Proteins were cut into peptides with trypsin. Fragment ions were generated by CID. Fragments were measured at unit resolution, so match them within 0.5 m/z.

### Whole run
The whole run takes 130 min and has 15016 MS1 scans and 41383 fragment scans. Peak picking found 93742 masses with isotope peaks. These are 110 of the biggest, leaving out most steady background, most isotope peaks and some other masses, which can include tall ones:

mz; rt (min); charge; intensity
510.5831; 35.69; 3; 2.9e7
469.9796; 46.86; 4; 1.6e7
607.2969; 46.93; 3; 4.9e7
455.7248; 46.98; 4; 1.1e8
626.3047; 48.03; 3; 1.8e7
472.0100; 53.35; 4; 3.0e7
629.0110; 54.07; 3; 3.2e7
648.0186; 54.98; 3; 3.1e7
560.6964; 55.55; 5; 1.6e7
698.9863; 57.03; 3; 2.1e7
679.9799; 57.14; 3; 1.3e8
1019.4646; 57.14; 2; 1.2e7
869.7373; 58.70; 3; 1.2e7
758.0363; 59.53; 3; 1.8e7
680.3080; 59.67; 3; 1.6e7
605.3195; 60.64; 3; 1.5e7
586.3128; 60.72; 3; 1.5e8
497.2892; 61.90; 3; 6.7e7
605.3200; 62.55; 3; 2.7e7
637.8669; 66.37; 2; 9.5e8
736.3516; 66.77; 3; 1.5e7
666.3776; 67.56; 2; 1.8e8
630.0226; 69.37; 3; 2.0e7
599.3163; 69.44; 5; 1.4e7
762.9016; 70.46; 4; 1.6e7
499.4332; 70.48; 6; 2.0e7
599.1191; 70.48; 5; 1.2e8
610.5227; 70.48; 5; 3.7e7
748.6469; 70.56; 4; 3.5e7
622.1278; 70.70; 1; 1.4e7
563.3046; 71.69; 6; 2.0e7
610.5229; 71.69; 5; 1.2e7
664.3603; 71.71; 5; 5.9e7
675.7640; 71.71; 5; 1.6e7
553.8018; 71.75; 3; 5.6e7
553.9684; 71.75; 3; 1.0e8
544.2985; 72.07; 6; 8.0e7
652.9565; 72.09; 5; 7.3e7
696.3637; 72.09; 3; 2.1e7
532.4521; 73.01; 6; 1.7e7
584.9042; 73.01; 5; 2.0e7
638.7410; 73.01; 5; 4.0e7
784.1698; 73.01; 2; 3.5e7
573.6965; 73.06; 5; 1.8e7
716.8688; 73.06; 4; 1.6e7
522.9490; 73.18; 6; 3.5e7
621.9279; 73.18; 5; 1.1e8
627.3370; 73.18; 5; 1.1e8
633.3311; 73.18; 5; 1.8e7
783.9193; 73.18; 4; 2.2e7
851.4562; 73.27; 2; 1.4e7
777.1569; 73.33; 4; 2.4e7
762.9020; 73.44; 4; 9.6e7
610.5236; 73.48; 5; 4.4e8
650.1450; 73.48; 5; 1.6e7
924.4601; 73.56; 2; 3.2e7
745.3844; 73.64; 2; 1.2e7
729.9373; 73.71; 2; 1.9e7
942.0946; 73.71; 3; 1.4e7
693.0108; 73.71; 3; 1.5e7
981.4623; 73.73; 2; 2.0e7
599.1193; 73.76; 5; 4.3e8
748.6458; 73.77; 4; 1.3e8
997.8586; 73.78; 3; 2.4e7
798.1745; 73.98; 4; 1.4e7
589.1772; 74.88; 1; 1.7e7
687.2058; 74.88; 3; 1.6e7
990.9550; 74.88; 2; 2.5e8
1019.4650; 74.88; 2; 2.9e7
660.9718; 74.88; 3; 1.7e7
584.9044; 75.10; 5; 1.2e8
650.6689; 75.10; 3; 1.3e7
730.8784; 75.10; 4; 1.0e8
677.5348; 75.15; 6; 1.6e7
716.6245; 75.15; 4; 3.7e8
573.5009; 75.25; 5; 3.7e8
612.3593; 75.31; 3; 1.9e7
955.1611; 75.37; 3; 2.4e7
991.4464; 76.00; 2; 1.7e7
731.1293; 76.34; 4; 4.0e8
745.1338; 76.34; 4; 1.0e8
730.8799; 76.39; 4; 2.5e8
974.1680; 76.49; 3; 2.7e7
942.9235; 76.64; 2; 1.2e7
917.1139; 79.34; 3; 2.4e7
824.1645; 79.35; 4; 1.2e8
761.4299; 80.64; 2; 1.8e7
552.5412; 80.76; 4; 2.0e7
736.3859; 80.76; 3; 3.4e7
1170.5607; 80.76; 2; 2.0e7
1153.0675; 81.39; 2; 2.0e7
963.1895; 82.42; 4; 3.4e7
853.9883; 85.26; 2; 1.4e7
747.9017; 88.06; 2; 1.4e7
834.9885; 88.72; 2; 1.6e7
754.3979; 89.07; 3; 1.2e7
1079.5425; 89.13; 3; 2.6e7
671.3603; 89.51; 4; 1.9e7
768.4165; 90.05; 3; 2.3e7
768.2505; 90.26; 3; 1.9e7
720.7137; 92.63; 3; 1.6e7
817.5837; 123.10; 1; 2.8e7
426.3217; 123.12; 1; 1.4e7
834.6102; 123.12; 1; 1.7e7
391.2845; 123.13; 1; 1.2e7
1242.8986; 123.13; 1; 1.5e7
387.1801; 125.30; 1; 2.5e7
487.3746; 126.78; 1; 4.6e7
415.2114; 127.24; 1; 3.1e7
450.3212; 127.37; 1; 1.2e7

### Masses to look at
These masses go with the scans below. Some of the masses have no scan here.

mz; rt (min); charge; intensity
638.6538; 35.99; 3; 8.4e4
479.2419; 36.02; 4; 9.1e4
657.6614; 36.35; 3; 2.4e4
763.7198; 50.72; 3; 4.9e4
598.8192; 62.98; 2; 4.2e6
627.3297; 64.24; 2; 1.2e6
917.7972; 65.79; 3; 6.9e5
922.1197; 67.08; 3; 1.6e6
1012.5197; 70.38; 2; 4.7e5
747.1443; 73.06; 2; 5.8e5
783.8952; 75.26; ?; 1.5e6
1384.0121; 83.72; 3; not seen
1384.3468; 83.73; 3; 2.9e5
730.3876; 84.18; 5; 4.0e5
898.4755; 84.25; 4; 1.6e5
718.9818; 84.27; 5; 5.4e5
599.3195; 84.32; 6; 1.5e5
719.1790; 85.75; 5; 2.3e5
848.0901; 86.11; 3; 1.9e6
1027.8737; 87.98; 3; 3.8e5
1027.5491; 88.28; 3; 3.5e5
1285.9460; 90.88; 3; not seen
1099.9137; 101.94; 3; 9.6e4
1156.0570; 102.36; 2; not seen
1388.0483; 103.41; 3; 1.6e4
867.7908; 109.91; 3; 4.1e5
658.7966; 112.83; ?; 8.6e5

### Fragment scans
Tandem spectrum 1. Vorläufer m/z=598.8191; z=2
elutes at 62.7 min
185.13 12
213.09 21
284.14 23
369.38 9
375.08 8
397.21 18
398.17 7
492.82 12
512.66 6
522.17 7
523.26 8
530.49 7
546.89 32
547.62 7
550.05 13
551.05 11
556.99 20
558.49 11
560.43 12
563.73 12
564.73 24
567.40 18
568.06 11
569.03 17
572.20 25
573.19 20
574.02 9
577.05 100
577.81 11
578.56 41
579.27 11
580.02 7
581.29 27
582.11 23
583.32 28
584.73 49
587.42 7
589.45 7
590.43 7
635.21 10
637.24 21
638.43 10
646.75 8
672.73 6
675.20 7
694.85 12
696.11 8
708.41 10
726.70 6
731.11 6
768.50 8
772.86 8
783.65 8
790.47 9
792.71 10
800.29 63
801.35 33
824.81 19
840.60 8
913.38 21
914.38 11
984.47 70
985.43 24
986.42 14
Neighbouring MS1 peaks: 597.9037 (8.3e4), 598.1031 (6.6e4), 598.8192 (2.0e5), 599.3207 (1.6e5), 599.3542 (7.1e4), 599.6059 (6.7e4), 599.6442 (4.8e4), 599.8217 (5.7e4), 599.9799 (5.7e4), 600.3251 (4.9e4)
First choice: VIALYDFEAR [0.99]
Fragment ions: a2 185.13, b2 213.09, b3 284.14, y3 375.08, b4 397.21, y8^2+ 492.82, y4 522.17, b5 560.43, y5 637.24, y5 isotope 638.43, b6 675.20, y6 800.29, y6 isotope 801.35, y7 913.38, y7 isotope 914.38, y8 984.47, y8 isotope 985.43

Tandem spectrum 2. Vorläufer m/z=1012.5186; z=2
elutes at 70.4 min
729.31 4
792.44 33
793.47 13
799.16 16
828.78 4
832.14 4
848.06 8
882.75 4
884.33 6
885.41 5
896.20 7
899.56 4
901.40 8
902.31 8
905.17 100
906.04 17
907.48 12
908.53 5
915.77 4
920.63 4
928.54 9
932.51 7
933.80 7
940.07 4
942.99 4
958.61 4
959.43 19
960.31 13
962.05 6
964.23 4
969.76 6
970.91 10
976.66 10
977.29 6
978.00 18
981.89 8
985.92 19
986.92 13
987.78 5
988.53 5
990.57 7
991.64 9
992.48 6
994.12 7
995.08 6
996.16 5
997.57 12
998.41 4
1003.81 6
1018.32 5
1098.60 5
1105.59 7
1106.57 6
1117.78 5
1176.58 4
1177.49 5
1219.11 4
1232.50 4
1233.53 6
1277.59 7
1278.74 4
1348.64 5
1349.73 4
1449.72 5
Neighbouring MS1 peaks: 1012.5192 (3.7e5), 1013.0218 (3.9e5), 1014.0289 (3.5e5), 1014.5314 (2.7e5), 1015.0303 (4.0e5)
First choice: [+57.0215]-SAPDFTATAVVDGAFKEIK [0.70]
Fragment ions: b7-18 729.31, y7 792.44, y7 isotope 793.47, y15^2+ 799.16, b9-18 901.40, y17^2+ 905.17, y8 907.48, y8 isotope 908.53, b10 1018.32, y10 1105.59, y11 1176.58, b12 1232.50, y12 1277.59, y12 isotope 1278.74, y13 1348.64, y13 isotope 1349.73, y14 1449.72

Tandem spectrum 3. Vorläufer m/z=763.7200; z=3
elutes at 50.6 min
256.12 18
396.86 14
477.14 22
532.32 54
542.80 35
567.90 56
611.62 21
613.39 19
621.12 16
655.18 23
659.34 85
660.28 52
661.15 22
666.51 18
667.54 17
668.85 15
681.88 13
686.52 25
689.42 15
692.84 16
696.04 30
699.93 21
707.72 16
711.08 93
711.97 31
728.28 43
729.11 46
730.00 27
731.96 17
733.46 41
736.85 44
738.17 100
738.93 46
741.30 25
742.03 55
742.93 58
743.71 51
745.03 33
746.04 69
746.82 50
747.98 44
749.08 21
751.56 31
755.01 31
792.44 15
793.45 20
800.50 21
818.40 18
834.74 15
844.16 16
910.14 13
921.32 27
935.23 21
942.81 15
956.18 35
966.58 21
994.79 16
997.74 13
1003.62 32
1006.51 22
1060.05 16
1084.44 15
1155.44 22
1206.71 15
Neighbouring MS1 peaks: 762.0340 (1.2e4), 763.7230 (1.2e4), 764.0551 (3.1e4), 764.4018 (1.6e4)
First choice: [+57.0215]-ILLRNPGNQAAYEHFETMK [0.85]
Fragment ions: a2 256.12, y6^2+ 396.86, b9^2+ 532.32, y8^2+ 542.80, b10^2+ 567.90, y5 655.18, y6 792.44, b14^2+ 818.40, y7 921.32, b16^2+ 956.18, b17-18^2+ 997.74, y17^2+ 1003.62, b17^2+ 1006.51, y18^2+ 1060.05, y8 1084.44, y9 1155.44

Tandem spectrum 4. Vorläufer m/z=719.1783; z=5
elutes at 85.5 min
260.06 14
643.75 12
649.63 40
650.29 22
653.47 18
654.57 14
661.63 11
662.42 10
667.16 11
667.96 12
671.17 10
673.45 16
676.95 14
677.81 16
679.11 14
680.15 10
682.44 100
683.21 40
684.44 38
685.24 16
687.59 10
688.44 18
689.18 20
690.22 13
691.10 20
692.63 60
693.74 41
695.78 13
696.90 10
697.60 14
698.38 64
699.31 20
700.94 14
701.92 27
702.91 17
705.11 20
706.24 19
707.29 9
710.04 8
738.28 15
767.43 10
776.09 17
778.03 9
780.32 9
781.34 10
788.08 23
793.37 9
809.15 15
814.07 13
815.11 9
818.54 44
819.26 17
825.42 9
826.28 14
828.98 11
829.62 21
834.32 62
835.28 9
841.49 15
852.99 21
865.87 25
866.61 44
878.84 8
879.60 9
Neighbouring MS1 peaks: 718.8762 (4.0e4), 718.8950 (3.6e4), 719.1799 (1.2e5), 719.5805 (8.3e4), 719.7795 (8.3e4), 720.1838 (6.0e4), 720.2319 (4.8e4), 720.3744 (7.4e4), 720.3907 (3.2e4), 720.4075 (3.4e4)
First choice: unidentified

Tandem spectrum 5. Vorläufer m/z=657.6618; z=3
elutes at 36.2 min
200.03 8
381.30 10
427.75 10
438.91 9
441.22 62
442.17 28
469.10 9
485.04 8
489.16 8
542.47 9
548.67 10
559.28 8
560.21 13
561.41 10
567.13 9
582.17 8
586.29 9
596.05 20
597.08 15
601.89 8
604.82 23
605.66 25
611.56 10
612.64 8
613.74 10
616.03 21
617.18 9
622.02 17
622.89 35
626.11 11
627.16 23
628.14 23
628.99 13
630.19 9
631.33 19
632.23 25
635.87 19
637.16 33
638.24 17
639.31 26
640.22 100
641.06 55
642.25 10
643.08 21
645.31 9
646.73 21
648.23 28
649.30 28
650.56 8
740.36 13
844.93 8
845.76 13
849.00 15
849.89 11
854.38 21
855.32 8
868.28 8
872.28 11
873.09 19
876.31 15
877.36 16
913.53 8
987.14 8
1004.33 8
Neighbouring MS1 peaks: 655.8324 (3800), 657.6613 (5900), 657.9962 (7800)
First choice: [+57.0215]-AVNREINLQDYEGHQK [0.65]
Fragment ions: a2 200.03, y6^2+ 381.30, b7^2+ 427.75, y7^2+ 438.91, y4 469.10, b9^2+ 548.67, y9^2+ 559.28, b5 627.16, b6 740.36, b14^2+ 849.00, b7 854.38, b7 isotope 855.32, y7 876.31, y8 1004.33

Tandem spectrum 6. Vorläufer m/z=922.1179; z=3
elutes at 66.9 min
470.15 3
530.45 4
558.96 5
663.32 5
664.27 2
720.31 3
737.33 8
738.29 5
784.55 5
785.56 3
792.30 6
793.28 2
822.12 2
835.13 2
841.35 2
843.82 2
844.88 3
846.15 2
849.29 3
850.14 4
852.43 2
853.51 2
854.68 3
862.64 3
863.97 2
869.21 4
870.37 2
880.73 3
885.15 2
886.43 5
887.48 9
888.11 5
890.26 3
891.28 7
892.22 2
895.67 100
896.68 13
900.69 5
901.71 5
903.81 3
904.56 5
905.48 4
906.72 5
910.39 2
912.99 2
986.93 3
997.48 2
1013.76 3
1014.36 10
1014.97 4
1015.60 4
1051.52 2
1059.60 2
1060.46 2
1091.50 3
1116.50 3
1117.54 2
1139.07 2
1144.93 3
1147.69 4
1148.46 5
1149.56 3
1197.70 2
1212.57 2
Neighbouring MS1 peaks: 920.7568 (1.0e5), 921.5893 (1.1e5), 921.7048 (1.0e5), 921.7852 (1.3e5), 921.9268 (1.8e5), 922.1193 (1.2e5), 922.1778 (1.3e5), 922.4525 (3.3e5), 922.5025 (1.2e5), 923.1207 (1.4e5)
First choice: LQVEPAVDTSGVQ[+0.9840]C[+57.0215]YGPGIEGQGVFR [0.45] or LQVEPAVDTSGVQC[+57.0215]YGPGIEGQGVFR selected as M+1 [0.25] or LQ[+0.9840]VEPAVDTSGVQC[+57.0215]YGPGIEGQGVFR [0.05]
Fragment ions under the best match: b4 470.15, b7 737.33, b7 isotope 738.29, y7 792.30, y7 isotope 793.28, b8 852.43, y8-18 887.48, y19^2+ 1014.36, y10 1059.60, y11 1116.50

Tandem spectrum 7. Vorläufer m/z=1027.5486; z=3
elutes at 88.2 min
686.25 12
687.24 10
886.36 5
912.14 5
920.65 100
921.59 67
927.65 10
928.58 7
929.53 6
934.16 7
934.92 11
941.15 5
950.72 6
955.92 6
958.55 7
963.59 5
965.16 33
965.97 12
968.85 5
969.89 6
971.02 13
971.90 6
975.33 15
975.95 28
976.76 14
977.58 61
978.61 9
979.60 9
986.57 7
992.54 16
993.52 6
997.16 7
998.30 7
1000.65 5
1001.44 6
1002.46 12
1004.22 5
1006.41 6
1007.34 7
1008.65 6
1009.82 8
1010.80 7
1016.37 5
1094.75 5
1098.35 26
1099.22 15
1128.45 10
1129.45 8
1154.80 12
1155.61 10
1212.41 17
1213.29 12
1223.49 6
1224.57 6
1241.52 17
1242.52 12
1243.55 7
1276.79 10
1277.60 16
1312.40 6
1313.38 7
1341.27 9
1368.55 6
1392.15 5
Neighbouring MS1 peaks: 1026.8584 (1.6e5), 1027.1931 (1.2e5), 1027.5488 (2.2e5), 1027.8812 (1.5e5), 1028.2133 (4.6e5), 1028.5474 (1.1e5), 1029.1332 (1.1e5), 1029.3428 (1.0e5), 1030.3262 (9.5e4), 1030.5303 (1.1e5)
First choice: GIETGAEDLEILPNGLTFFSTGLKYPGIK [0.90]
Fragment ions: b9 886.36, y17^2+ 920.65, y9-18 958.55, y27^3+ 971.02, b19^2+ 1009.82, y20^2+ 1098.35, b11 1128.45, b11 isotope 1129.45, y21^2+ 1154.80, y22^2+ 1212.41, b12-18 1223.49, b12-18 isotope 1224.57, b12 1241.52, b12 isotope 1242.52, y23^2+ 1276.79, y24^2+ 1312.40

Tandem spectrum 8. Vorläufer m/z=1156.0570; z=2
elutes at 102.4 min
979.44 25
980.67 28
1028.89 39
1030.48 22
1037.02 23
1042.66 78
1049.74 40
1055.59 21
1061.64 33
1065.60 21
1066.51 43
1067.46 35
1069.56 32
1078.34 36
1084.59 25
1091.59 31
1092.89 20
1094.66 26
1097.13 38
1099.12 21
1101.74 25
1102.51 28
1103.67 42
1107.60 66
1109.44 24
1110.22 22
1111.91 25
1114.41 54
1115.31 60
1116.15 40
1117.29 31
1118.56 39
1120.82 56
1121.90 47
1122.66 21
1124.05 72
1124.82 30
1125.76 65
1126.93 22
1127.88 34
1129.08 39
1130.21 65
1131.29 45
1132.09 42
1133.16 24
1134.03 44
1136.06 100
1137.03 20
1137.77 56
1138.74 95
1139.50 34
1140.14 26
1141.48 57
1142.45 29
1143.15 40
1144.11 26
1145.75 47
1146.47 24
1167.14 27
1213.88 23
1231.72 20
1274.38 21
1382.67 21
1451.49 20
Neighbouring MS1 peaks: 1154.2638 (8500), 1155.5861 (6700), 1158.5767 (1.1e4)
First choice: [+57.0215]-VC[+57.0215]SIDLEIDSLSSLLDDMTK [0.30]
Fragment ions: b9-18 1084.59, b9 1102.51

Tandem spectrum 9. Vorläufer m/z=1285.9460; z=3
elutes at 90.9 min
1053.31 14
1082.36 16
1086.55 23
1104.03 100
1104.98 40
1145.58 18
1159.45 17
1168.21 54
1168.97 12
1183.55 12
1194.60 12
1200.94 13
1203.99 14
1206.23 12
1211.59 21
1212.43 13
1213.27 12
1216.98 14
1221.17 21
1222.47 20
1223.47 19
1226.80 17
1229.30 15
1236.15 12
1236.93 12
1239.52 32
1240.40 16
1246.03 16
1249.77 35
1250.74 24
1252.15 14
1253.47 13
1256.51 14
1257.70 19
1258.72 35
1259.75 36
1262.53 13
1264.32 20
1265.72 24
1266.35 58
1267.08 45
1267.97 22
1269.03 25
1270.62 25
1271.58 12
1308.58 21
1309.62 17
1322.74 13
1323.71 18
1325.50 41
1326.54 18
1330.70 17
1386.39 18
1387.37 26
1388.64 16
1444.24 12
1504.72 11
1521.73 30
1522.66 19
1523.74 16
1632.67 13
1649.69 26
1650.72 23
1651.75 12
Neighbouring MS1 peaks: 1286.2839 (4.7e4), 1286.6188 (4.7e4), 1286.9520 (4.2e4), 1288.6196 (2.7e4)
First choice: QLETVRELLENPVQPINDMSYFGC[+57.0215]LDSVMENSK [0.90]
Fragment ions: y19^2+ 1104.03, y20^2+ 1168.21, b10-17 1194.60, b10 1211.59, b10 isotope 1212.43, y11 1239.52, y11 isotope 1240.40, y22^2+ 1266.35, b11 1325.50, b11 isotope 1326.54, y12 1386.39, y25^2+ 1444.24, b13 1521.73, b13 isotope 1522.66, b14 1649.69, b14 isotope 1650.72

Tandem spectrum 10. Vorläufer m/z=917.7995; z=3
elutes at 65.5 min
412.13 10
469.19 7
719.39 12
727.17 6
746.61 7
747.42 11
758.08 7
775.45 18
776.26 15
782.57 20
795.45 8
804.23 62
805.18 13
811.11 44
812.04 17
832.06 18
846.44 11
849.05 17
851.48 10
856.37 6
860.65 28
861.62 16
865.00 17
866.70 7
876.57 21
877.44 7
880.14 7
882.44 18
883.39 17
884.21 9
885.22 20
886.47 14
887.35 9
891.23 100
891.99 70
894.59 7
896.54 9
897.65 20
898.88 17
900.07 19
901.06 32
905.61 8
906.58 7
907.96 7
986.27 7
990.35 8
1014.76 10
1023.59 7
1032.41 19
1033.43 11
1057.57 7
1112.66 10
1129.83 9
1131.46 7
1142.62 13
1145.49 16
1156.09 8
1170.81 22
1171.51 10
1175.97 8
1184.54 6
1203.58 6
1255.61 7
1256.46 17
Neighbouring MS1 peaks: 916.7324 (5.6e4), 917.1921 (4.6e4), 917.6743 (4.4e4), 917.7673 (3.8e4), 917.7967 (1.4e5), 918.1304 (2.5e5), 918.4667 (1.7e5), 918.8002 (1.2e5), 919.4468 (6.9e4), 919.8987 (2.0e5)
First choice: [+57.0215]-ALEATTEHIRQELAVFC[+57.0215]SPEPPAK [0.30]
Fragment ions: y4 412.13, b13^2+ 775.45, b14^2+ 811.11, b15-18^2+ 851.48, b15^2+ 860.65, y15^2+ 865.00, a8 882.44, y8 885.22, y17^2+ 990.35, b9 1023.59, y9 1032.41, y9 isotope 1033.43, b18^2+ 1057.57, y10 1131.46, b20^2+ 1170.81, y11-18 1184.54, y22^2+ 1255.61

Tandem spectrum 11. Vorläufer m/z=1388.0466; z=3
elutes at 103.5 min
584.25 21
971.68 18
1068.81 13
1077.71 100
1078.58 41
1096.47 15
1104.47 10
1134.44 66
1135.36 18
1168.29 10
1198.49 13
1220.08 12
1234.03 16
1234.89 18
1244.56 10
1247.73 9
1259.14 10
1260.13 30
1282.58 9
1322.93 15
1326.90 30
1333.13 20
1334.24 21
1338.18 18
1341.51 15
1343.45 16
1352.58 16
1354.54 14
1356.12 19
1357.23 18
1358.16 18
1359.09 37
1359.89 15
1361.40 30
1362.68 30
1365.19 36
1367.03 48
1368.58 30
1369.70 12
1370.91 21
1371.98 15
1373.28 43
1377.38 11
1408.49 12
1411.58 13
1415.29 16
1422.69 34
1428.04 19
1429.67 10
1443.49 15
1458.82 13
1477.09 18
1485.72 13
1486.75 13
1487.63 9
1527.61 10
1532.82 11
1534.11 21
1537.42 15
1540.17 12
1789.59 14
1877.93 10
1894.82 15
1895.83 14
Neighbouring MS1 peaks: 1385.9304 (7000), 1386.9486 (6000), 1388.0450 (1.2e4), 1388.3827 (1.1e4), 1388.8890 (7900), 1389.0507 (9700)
First choice: DVLVTQLLDVLNNEEAQLPDPAIEDQGQEYVQ[+0.9840]PILNK [0.35] or DVLVTQLLDVLNNEEAQLPDPAIEDQGQEYVQPILNK selected as M+1 [0.25] or DVLVTQLLDVLNNEEAQLPDPAIEDQGQEYVQPILN[+0.9840]K [0.10] or DVLVTQLLDVLNNEEAQLPDPAIEDQGQ[+0.9840]EYVQPILNK [0.05]
Fragment ions under the best match: y5 584.25, y19^2+ 1077.71, b10 1096.47, y9 1104.47, y20^2+ 1134.44, y21^2+ 1198.49, y22^2+ 1234.03, b25^2+ 1373.28, y26^2+ 1477.09, y13 1532.82, y27^2+ 1534.11, b17-17 1877.93, b17 or b34^2+ 1894.82

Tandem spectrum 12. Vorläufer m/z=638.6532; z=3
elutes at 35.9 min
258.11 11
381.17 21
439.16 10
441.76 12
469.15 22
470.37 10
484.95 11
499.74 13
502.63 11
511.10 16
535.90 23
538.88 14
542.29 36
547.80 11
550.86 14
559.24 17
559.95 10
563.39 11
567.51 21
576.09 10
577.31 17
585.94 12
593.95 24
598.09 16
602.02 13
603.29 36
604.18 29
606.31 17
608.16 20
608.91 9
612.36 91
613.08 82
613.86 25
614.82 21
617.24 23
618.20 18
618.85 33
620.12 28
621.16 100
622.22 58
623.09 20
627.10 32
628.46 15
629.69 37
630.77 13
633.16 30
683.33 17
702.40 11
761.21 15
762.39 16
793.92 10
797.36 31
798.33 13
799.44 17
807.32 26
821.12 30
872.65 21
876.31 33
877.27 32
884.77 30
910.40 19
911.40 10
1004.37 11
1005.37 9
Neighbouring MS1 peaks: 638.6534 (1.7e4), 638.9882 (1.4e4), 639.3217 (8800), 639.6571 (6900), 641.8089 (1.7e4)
First choice: AVNREINLQDYEGHQK [0.99]
Fragment ions: y2-17 258.11, y4 469.15, y8^2+ 502.63, y9^2+ 559.24, b10^2+ 577.31, y5 598.09, b6 683.33, y6 761.21, b7 797.36, b7 isotope 798.33, y14^2+ 872.65, y7 876.31, b15^2+ 884.77, b8 910.40, b8 isotope 911.40, y8 1004.37

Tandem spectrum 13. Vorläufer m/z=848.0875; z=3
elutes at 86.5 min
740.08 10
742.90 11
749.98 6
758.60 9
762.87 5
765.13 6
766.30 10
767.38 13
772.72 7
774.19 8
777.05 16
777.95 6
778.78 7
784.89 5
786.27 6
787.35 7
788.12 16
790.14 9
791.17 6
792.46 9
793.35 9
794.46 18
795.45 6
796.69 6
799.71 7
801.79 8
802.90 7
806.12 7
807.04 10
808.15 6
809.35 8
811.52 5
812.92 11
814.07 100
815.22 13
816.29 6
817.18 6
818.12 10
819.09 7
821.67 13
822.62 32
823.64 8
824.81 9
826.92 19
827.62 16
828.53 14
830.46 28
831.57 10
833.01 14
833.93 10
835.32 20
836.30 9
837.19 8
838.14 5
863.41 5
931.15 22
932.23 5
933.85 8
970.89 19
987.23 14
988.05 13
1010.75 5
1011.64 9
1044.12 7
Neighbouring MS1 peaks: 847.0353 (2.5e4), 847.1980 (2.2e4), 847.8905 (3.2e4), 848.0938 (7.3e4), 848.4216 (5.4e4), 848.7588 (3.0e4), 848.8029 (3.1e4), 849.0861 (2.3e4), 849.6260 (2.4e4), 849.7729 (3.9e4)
First choice: no confident match

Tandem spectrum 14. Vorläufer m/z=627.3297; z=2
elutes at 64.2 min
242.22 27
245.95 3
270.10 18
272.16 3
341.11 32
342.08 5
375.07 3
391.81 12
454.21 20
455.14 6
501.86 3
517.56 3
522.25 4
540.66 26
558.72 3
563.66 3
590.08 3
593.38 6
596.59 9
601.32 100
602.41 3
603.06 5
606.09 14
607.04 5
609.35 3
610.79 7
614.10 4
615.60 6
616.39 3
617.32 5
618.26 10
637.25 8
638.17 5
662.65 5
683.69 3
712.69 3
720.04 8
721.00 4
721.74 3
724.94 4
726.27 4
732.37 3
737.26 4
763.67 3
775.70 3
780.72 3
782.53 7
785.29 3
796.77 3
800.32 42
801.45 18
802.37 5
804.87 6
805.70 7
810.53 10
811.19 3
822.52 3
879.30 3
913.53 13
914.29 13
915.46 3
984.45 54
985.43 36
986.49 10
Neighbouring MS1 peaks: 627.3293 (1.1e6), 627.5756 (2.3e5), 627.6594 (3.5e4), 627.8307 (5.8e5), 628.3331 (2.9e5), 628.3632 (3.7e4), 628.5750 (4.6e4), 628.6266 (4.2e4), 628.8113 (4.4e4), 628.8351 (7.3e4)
Against scan 1, this peptide measures about 57.02 Da heavier. Recurring here: scan 1's y3, y4, y5, y6, y7 and y8. Moved by the same mass: scan 1's b2 to 270.10, b3 to 341.11, b4 to 454.21, b5 to 617.32, b6 to 732.37.
First choice: [+57.0215]-VIALYDFEAR [0.65]
Fragment ions: a2 242.22, b2 270.10, b3 341.11, y3 375.07, y6-18^2+ 391.81, b4 454.21, b4 isotope 455.14, y4 522.25, b5 617.32, parent-18^2+ 618.26, y5 637.25, b6 732.37, y6 800.32, y6 isotope 801.45, y7 913.53, y8 984.45, y8 isotope 985.43

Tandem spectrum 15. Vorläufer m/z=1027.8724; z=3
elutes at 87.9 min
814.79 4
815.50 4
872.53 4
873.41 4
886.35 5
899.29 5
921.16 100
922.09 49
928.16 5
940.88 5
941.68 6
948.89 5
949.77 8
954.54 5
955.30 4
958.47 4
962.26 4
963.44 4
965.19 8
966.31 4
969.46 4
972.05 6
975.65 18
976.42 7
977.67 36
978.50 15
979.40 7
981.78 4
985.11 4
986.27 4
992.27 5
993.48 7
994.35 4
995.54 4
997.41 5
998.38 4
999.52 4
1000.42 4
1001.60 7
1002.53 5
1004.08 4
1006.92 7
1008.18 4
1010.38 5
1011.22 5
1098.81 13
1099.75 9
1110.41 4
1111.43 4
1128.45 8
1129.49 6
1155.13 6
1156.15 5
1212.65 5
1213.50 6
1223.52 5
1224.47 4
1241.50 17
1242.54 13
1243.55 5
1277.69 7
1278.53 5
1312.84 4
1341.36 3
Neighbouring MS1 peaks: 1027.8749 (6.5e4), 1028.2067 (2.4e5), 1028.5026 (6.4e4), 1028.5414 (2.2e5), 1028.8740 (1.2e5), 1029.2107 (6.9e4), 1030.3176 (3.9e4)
Relative to scan 7, this peptide measures about 0.97 Da heavier. Recurring here: that scan's b9, b11, b12 and y20^2+.
First choice: GIETGAEDLEILPN[+0.9840]GLTFFSTGLKYPGIK [0.70]
Fragment ions: b9 886.35, y17^2+ 921.16, y27-18^3+ 965.19, y18^2+ 977.67, y20^2+ 1098.81, b11 1128.45, b11 isotope 1129.49, b12 1241.50, b12 isotope 1242.54

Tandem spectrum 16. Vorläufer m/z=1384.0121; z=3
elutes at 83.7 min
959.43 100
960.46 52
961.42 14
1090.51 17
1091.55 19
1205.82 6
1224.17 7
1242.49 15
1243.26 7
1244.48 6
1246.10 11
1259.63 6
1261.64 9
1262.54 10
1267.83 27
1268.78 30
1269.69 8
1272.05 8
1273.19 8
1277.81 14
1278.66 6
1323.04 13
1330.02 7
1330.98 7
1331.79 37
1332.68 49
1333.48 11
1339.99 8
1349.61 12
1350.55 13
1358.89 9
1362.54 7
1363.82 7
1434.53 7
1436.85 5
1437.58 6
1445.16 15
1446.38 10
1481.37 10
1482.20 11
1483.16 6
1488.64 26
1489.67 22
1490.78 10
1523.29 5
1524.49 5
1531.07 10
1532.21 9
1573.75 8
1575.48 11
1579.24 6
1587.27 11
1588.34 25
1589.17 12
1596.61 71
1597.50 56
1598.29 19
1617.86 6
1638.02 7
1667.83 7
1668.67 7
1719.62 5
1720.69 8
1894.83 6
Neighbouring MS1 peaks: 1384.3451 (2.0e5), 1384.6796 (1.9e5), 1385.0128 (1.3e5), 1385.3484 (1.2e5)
First choice: TQLEQLYQWAQVKPNSNQVNLASC[+57.0215]C[+57.0215]VMPPDLTAFAK [0.90]
Fragment ions: y9 959.43, y9 isotope 960.46, y10 1090.51, b21^2+ 1242.49, b10 1261.64, y23^2+ 1267.83, b22-18^2+ 1268.78, b22^2+ 1277.81, y24^2+ 1331.79, y12 1349.61, y35^3+ 1350.55, y26^2+ 1445.16, b25^2+ 1481.37, b12 1488.64, b12 isotope 1489.67, b26^2+ 1531.07, y28^2+ 1573.75, b27-18^2+ 1587.27, y14 1596.61, y14 isotope 1597.50, y29^2+ 1638.02, y15 1667.83, y15 isotope 1668.67, y17 1894.83

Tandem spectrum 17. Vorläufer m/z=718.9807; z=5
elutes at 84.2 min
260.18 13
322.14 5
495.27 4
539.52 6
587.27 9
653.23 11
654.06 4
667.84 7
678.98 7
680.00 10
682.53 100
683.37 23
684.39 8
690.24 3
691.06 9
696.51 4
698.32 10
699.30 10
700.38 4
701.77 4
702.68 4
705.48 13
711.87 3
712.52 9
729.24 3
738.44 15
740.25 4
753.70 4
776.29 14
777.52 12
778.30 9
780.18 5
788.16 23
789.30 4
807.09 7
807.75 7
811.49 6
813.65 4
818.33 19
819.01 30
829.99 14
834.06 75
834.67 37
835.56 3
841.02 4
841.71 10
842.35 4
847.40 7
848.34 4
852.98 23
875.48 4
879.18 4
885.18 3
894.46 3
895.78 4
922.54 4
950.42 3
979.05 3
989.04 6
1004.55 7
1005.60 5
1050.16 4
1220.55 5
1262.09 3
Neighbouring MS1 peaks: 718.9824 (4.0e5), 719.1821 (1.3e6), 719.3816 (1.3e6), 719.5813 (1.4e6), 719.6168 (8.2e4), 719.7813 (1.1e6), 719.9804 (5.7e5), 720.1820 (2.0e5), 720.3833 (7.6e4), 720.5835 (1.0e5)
First choice: ALHYGREC[+57.0215]ANGYLELLDHVLLTLQKPNPDLK [0.99]
Fragment ions: y2 260.18, b3 322.14, y17^3+ 653.23, b6 698.32, b19^3+ 738.44, y20^3+ 788.16, y7 811.49, b14^2+ 818.33, y17^2+ 979.05

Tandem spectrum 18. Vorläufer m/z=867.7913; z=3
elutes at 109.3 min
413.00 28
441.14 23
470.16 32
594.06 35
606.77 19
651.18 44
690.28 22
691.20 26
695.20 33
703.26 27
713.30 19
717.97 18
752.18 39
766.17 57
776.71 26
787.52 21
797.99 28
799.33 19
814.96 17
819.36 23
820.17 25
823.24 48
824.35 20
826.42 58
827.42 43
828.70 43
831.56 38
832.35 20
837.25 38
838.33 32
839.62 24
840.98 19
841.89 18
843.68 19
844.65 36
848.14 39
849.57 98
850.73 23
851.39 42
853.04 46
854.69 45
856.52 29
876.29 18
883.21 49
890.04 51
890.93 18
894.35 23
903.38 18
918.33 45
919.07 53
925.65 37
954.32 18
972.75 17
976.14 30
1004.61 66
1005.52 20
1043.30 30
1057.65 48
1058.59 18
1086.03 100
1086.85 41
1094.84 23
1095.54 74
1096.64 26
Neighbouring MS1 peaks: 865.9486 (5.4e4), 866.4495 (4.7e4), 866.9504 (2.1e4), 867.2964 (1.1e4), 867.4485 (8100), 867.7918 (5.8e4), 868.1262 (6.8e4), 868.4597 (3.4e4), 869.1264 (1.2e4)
First choice: [+57.0215]-AQNVPLPVSTLVEFVIAATDC[+57.0215]TAK [0.40]
Fragment ions: b4 470.16, y5 594.06, y6 695.20, b13^2+ 703.26, y13^2+ 713.30, y7 766.17, y15^2+ 820.17, b15^2+ 826.42, y8 837.25, b16^2+ 883.21, b18^2+ 954.32, b19^2+ 1004.61

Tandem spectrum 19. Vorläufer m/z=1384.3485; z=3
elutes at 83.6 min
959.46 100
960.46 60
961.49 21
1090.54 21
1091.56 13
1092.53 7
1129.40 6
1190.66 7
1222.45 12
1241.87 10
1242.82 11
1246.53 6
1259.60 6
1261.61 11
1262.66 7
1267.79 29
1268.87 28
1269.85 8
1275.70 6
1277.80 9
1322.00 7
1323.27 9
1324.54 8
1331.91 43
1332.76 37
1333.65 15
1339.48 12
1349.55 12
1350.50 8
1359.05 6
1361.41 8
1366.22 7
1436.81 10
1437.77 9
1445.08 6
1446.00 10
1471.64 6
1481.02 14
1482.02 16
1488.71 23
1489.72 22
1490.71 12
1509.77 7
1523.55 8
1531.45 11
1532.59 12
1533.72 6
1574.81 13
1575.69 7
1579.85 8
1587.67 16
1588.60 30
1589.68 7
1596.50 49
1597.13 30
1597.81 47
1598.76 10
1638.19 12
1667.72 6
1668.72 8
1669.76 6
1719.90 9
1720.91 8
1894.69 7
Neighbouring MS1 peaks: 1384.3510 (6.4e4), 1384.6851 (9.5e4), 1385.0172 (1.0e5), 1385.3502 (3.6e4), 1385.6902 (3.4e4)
First choice: TQLEQLYQWAQVKPNSNQVNLASC[+57.0215]C[+57.0215]VMPPDLTAFAK selected as M+1 [0.55] or TQLEQLYQWAQVKPNSN[+0.9840]QVNLASC[+57.0215]C[+57.0215]VMPPDLTAFAK [0.10] or TQLEQLYQWAQVKPN[+0.9840]SNQVNLASC[+57.0215]C[+57.0215]VMPPDLTAFAK [0.05]
Fragment ions under the best match: y9 959.46, y9 isotope 960.46, y10 1090.54, y10 isotope 1091.56, b9 1190.66, b10 1261.61, b10 isotope 1262.66, y23^2+ 1267.79, b22^2+ 1277.80, y24^2+ 1331.91, y12 1349.55, y12 isotope 1350.50, y26^2+ 1445.08, y27^2+ or b25^2+ 1481.02, b12 1488.71, b12 isotope 1489.72, y13 1509.77, b27-17^2+ or b27-18^2+ 1587.67, b27^2+ 1596.50, y29^2+ 1638.19, y15 1667.72

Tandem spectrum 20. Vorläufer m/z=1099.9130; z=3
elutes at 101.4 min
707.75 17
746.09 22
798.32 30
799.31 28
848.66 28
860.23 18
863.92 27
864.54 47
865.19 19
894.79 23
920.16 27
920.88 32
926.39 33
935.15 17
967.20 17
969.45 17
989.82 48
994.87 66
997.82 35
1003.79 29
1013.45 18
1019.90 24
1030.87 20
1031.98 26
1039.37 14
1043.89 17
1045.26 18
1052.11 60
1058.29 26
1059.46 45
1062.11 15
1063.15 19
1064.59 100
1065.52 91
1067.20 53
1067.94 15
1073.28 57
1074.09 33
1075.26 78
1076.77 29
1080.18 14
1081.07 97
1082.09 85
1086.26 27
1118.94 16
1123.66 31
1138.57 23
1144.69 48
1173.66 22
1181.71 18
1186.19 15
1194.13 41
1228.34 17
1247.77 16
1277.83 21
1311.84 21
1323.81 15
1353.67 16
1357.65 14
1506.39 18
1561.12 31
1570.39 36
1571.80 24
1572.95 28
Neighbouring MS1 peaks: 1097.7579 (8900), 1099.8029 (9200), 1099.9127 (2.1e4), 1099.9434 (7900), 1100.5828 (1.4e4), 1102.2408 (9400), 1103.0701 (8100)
First choice: GQVLSVC[+57.0215]VEEENIIPYITNVLQNPDLALR selected as M+1 [0.45]
Fragment ions: y7 798.32, y15^2+ 863.92, y16^2+ 920.88, y8 926.39, y9 1039.37, b19^2+ 1080.18, y10 1138.57, b21^2+ 1186.19, y12 1353.67, y23^2+ 1357.65

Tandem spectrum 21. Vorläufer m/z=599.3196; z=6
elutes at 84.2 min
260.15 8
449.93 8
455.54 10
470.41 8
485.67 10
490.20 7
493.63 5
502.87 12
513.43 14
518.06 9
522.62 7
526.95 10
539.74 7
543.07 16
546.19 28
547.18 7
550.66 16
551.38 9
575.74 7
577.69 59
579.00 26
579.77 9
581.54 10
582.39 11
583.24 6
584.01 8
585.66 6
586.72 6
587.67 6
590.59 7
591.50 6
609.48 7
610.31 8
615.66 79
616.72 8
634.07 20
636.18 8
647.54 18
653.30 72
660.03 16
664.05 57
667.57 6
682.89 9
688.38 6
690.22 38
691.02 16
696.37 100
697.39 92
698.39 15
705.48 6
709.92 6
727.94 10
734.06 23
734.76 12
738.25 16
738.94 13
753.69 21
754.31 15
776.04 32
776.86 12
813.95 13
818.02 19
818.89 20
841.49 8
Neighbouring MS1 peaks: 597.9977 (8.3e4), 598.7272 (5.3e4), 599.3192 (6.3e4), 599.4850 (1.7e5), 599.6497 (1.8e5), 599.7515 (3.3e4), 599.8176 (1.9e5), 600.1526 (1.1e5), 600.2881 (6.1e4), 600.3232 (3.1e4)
The same neutral mass as scan 17, in a different charge state and at about the same time. The peaks in common include scan 17's b14^2+, y2 and y17^3+.
First choice: ALHYGREC[+57.0215]ANGYLELLDHVLLTLQKPNPDLK [0.99]
Fragment ions: y2 260.15, y8^2+ 470.41, y9^2+ 526.95, y16^3+ or b11^2+ 615.66, y11^2+ 634.07, y17^3+ 653.30, y18^3+ 696.37, y19^3+ 734.06, b20^3+ 776.04, b14^2+ 818.02

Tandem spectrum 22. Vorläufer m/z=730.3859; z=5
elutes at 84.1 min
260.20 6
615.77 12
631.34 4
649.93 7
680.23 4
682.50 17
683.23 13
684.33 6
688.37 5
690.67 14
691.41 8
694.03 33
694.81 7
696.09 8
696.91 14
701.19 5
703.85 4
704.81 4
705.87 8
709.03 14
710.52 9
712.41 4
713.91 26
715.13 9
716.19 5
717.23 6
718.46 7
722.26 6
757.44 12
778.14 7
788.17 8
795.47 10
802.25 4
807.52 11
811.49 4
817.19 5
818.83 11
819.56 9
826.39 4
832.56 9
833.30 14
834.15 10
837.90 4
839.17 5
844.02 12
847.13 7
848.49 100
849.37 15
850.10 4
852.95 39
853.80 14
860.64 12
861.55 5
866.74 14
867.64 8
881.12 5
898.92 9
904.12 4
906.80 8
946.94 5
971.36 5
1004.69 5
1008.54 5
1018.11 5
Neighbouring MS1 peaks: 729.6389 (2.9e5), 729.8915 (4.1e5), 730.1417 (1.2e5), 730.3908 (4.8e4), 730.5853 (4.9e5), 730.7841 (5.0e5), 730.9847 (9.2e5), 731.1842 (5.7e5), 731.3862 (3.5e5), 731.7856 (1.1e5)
First choice: ALHYGREC[+57.0215]ANGYLELLDH[+57.0215]VLLTLQKPNPDLK [0.15] or [+57.0215]-ALHYGREC[+57.0215]ANGYLELLDHVLLTLQKPNPDLK [0.05] or ALHYGREC[+57.0215]ANGYLELLD[+57.0215]HVLLTLQKPNPDLK [0.05]
Fragment ions under the best match: y2 260.20, y6 683.23, y6 isotope 684.33, y12^2+ 690.67, b12^2+ 696.91, y20^3+ 807.52, y7 811.49, b21^3+ 832.56

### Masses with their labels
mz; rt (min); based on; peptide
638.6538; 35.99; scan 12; AVNREINLQDYEGHQK
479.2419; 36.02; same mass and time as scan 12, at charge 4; AVNREINLQDYEGHQK
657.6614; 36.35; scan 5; [+57.0215]-AVNREINLQDYEGHQK (uncertain)
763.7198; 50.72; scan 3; [+57.0215]-ILLRNPGNQAAYEHFETMK
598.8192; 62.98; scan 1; VIALYDFEAR
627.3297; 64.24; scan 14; [+57.0215]-VIALYDFEAR (uncertain)
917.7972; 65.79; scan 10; [+57.0215]-ALEATTEHIRQELAVFC[+57.0215]SPEPPAK (only a guess)
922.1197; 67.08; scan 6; LQVEPAVDTSGVQ[+0.9840]C[+57.0215]YGPGIEGQGVFR (only a guess)
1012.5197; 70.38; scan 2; [+57.0215]-SAPDFTATAVVDGAFKEIK (uncertain)
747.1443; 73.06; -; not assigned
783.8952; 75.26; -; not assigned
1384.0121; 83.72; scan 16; TQLEQLYQWAQVKPNSNQVNLASC[+57.0215]C[+57.0215]VMPPDLTAFAK
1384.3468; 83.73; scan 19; TQLEQLYQWAQVKPNSNQVNLASC[+57.0215]C[+57.0215]VMPPDLTAFAK selected as M+1 (uncertain)
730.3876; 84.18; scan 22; ALHYGREC[+57.0215]ANGYLELLDH[+57.0215]VLLTLQKPNPDLK (only a guess)
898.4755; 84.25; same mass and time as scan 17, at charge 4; ALHYGREC[+57.0215]ANGYLELLDHVLLTLQKPNPDLK
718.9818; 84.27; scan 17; ALHYGREC[+57.0215]ANGYLELLDHVLLTLQKPNPDLK
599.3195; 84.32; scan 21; ALHYGREC[+57.0215]ANGYLELLDHVLLTLQKPNPDLK
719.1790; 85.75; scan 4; not assigned
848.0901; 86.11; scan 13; not assigned
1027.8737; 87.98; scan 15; GIETGAEDLEILPN[+0.9840]GLTFFSTGLKYPGIK (uncertain)
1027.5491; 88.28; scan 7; GIETGAEDLEILPNGLTFFSTGLKYPGIK
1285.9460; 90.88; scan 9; QLETVRELLENPVQPINDMSYFGC[+57.0215]LDSVMENSK
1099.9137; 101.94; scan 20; GQVLSVC[+57.0215]VEEENIIPYITNVLQNPDLALR selected as M+1 (only a guess)
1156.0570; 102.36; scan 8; [+57.0215]-VC[+57.0215]SIDLEIDSLSSLLDDMTK (only a guess)
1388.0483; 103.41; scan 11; DVLVTQLLDVLNNEEAQLPDPAIEDQGQEYVQ[+0.9840]PILNK (only a guess)
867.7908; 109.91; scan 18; [+57.0215]-AQNVPLPVSTLVEFVIAATDC[+57.0215]TAK (only a guess)
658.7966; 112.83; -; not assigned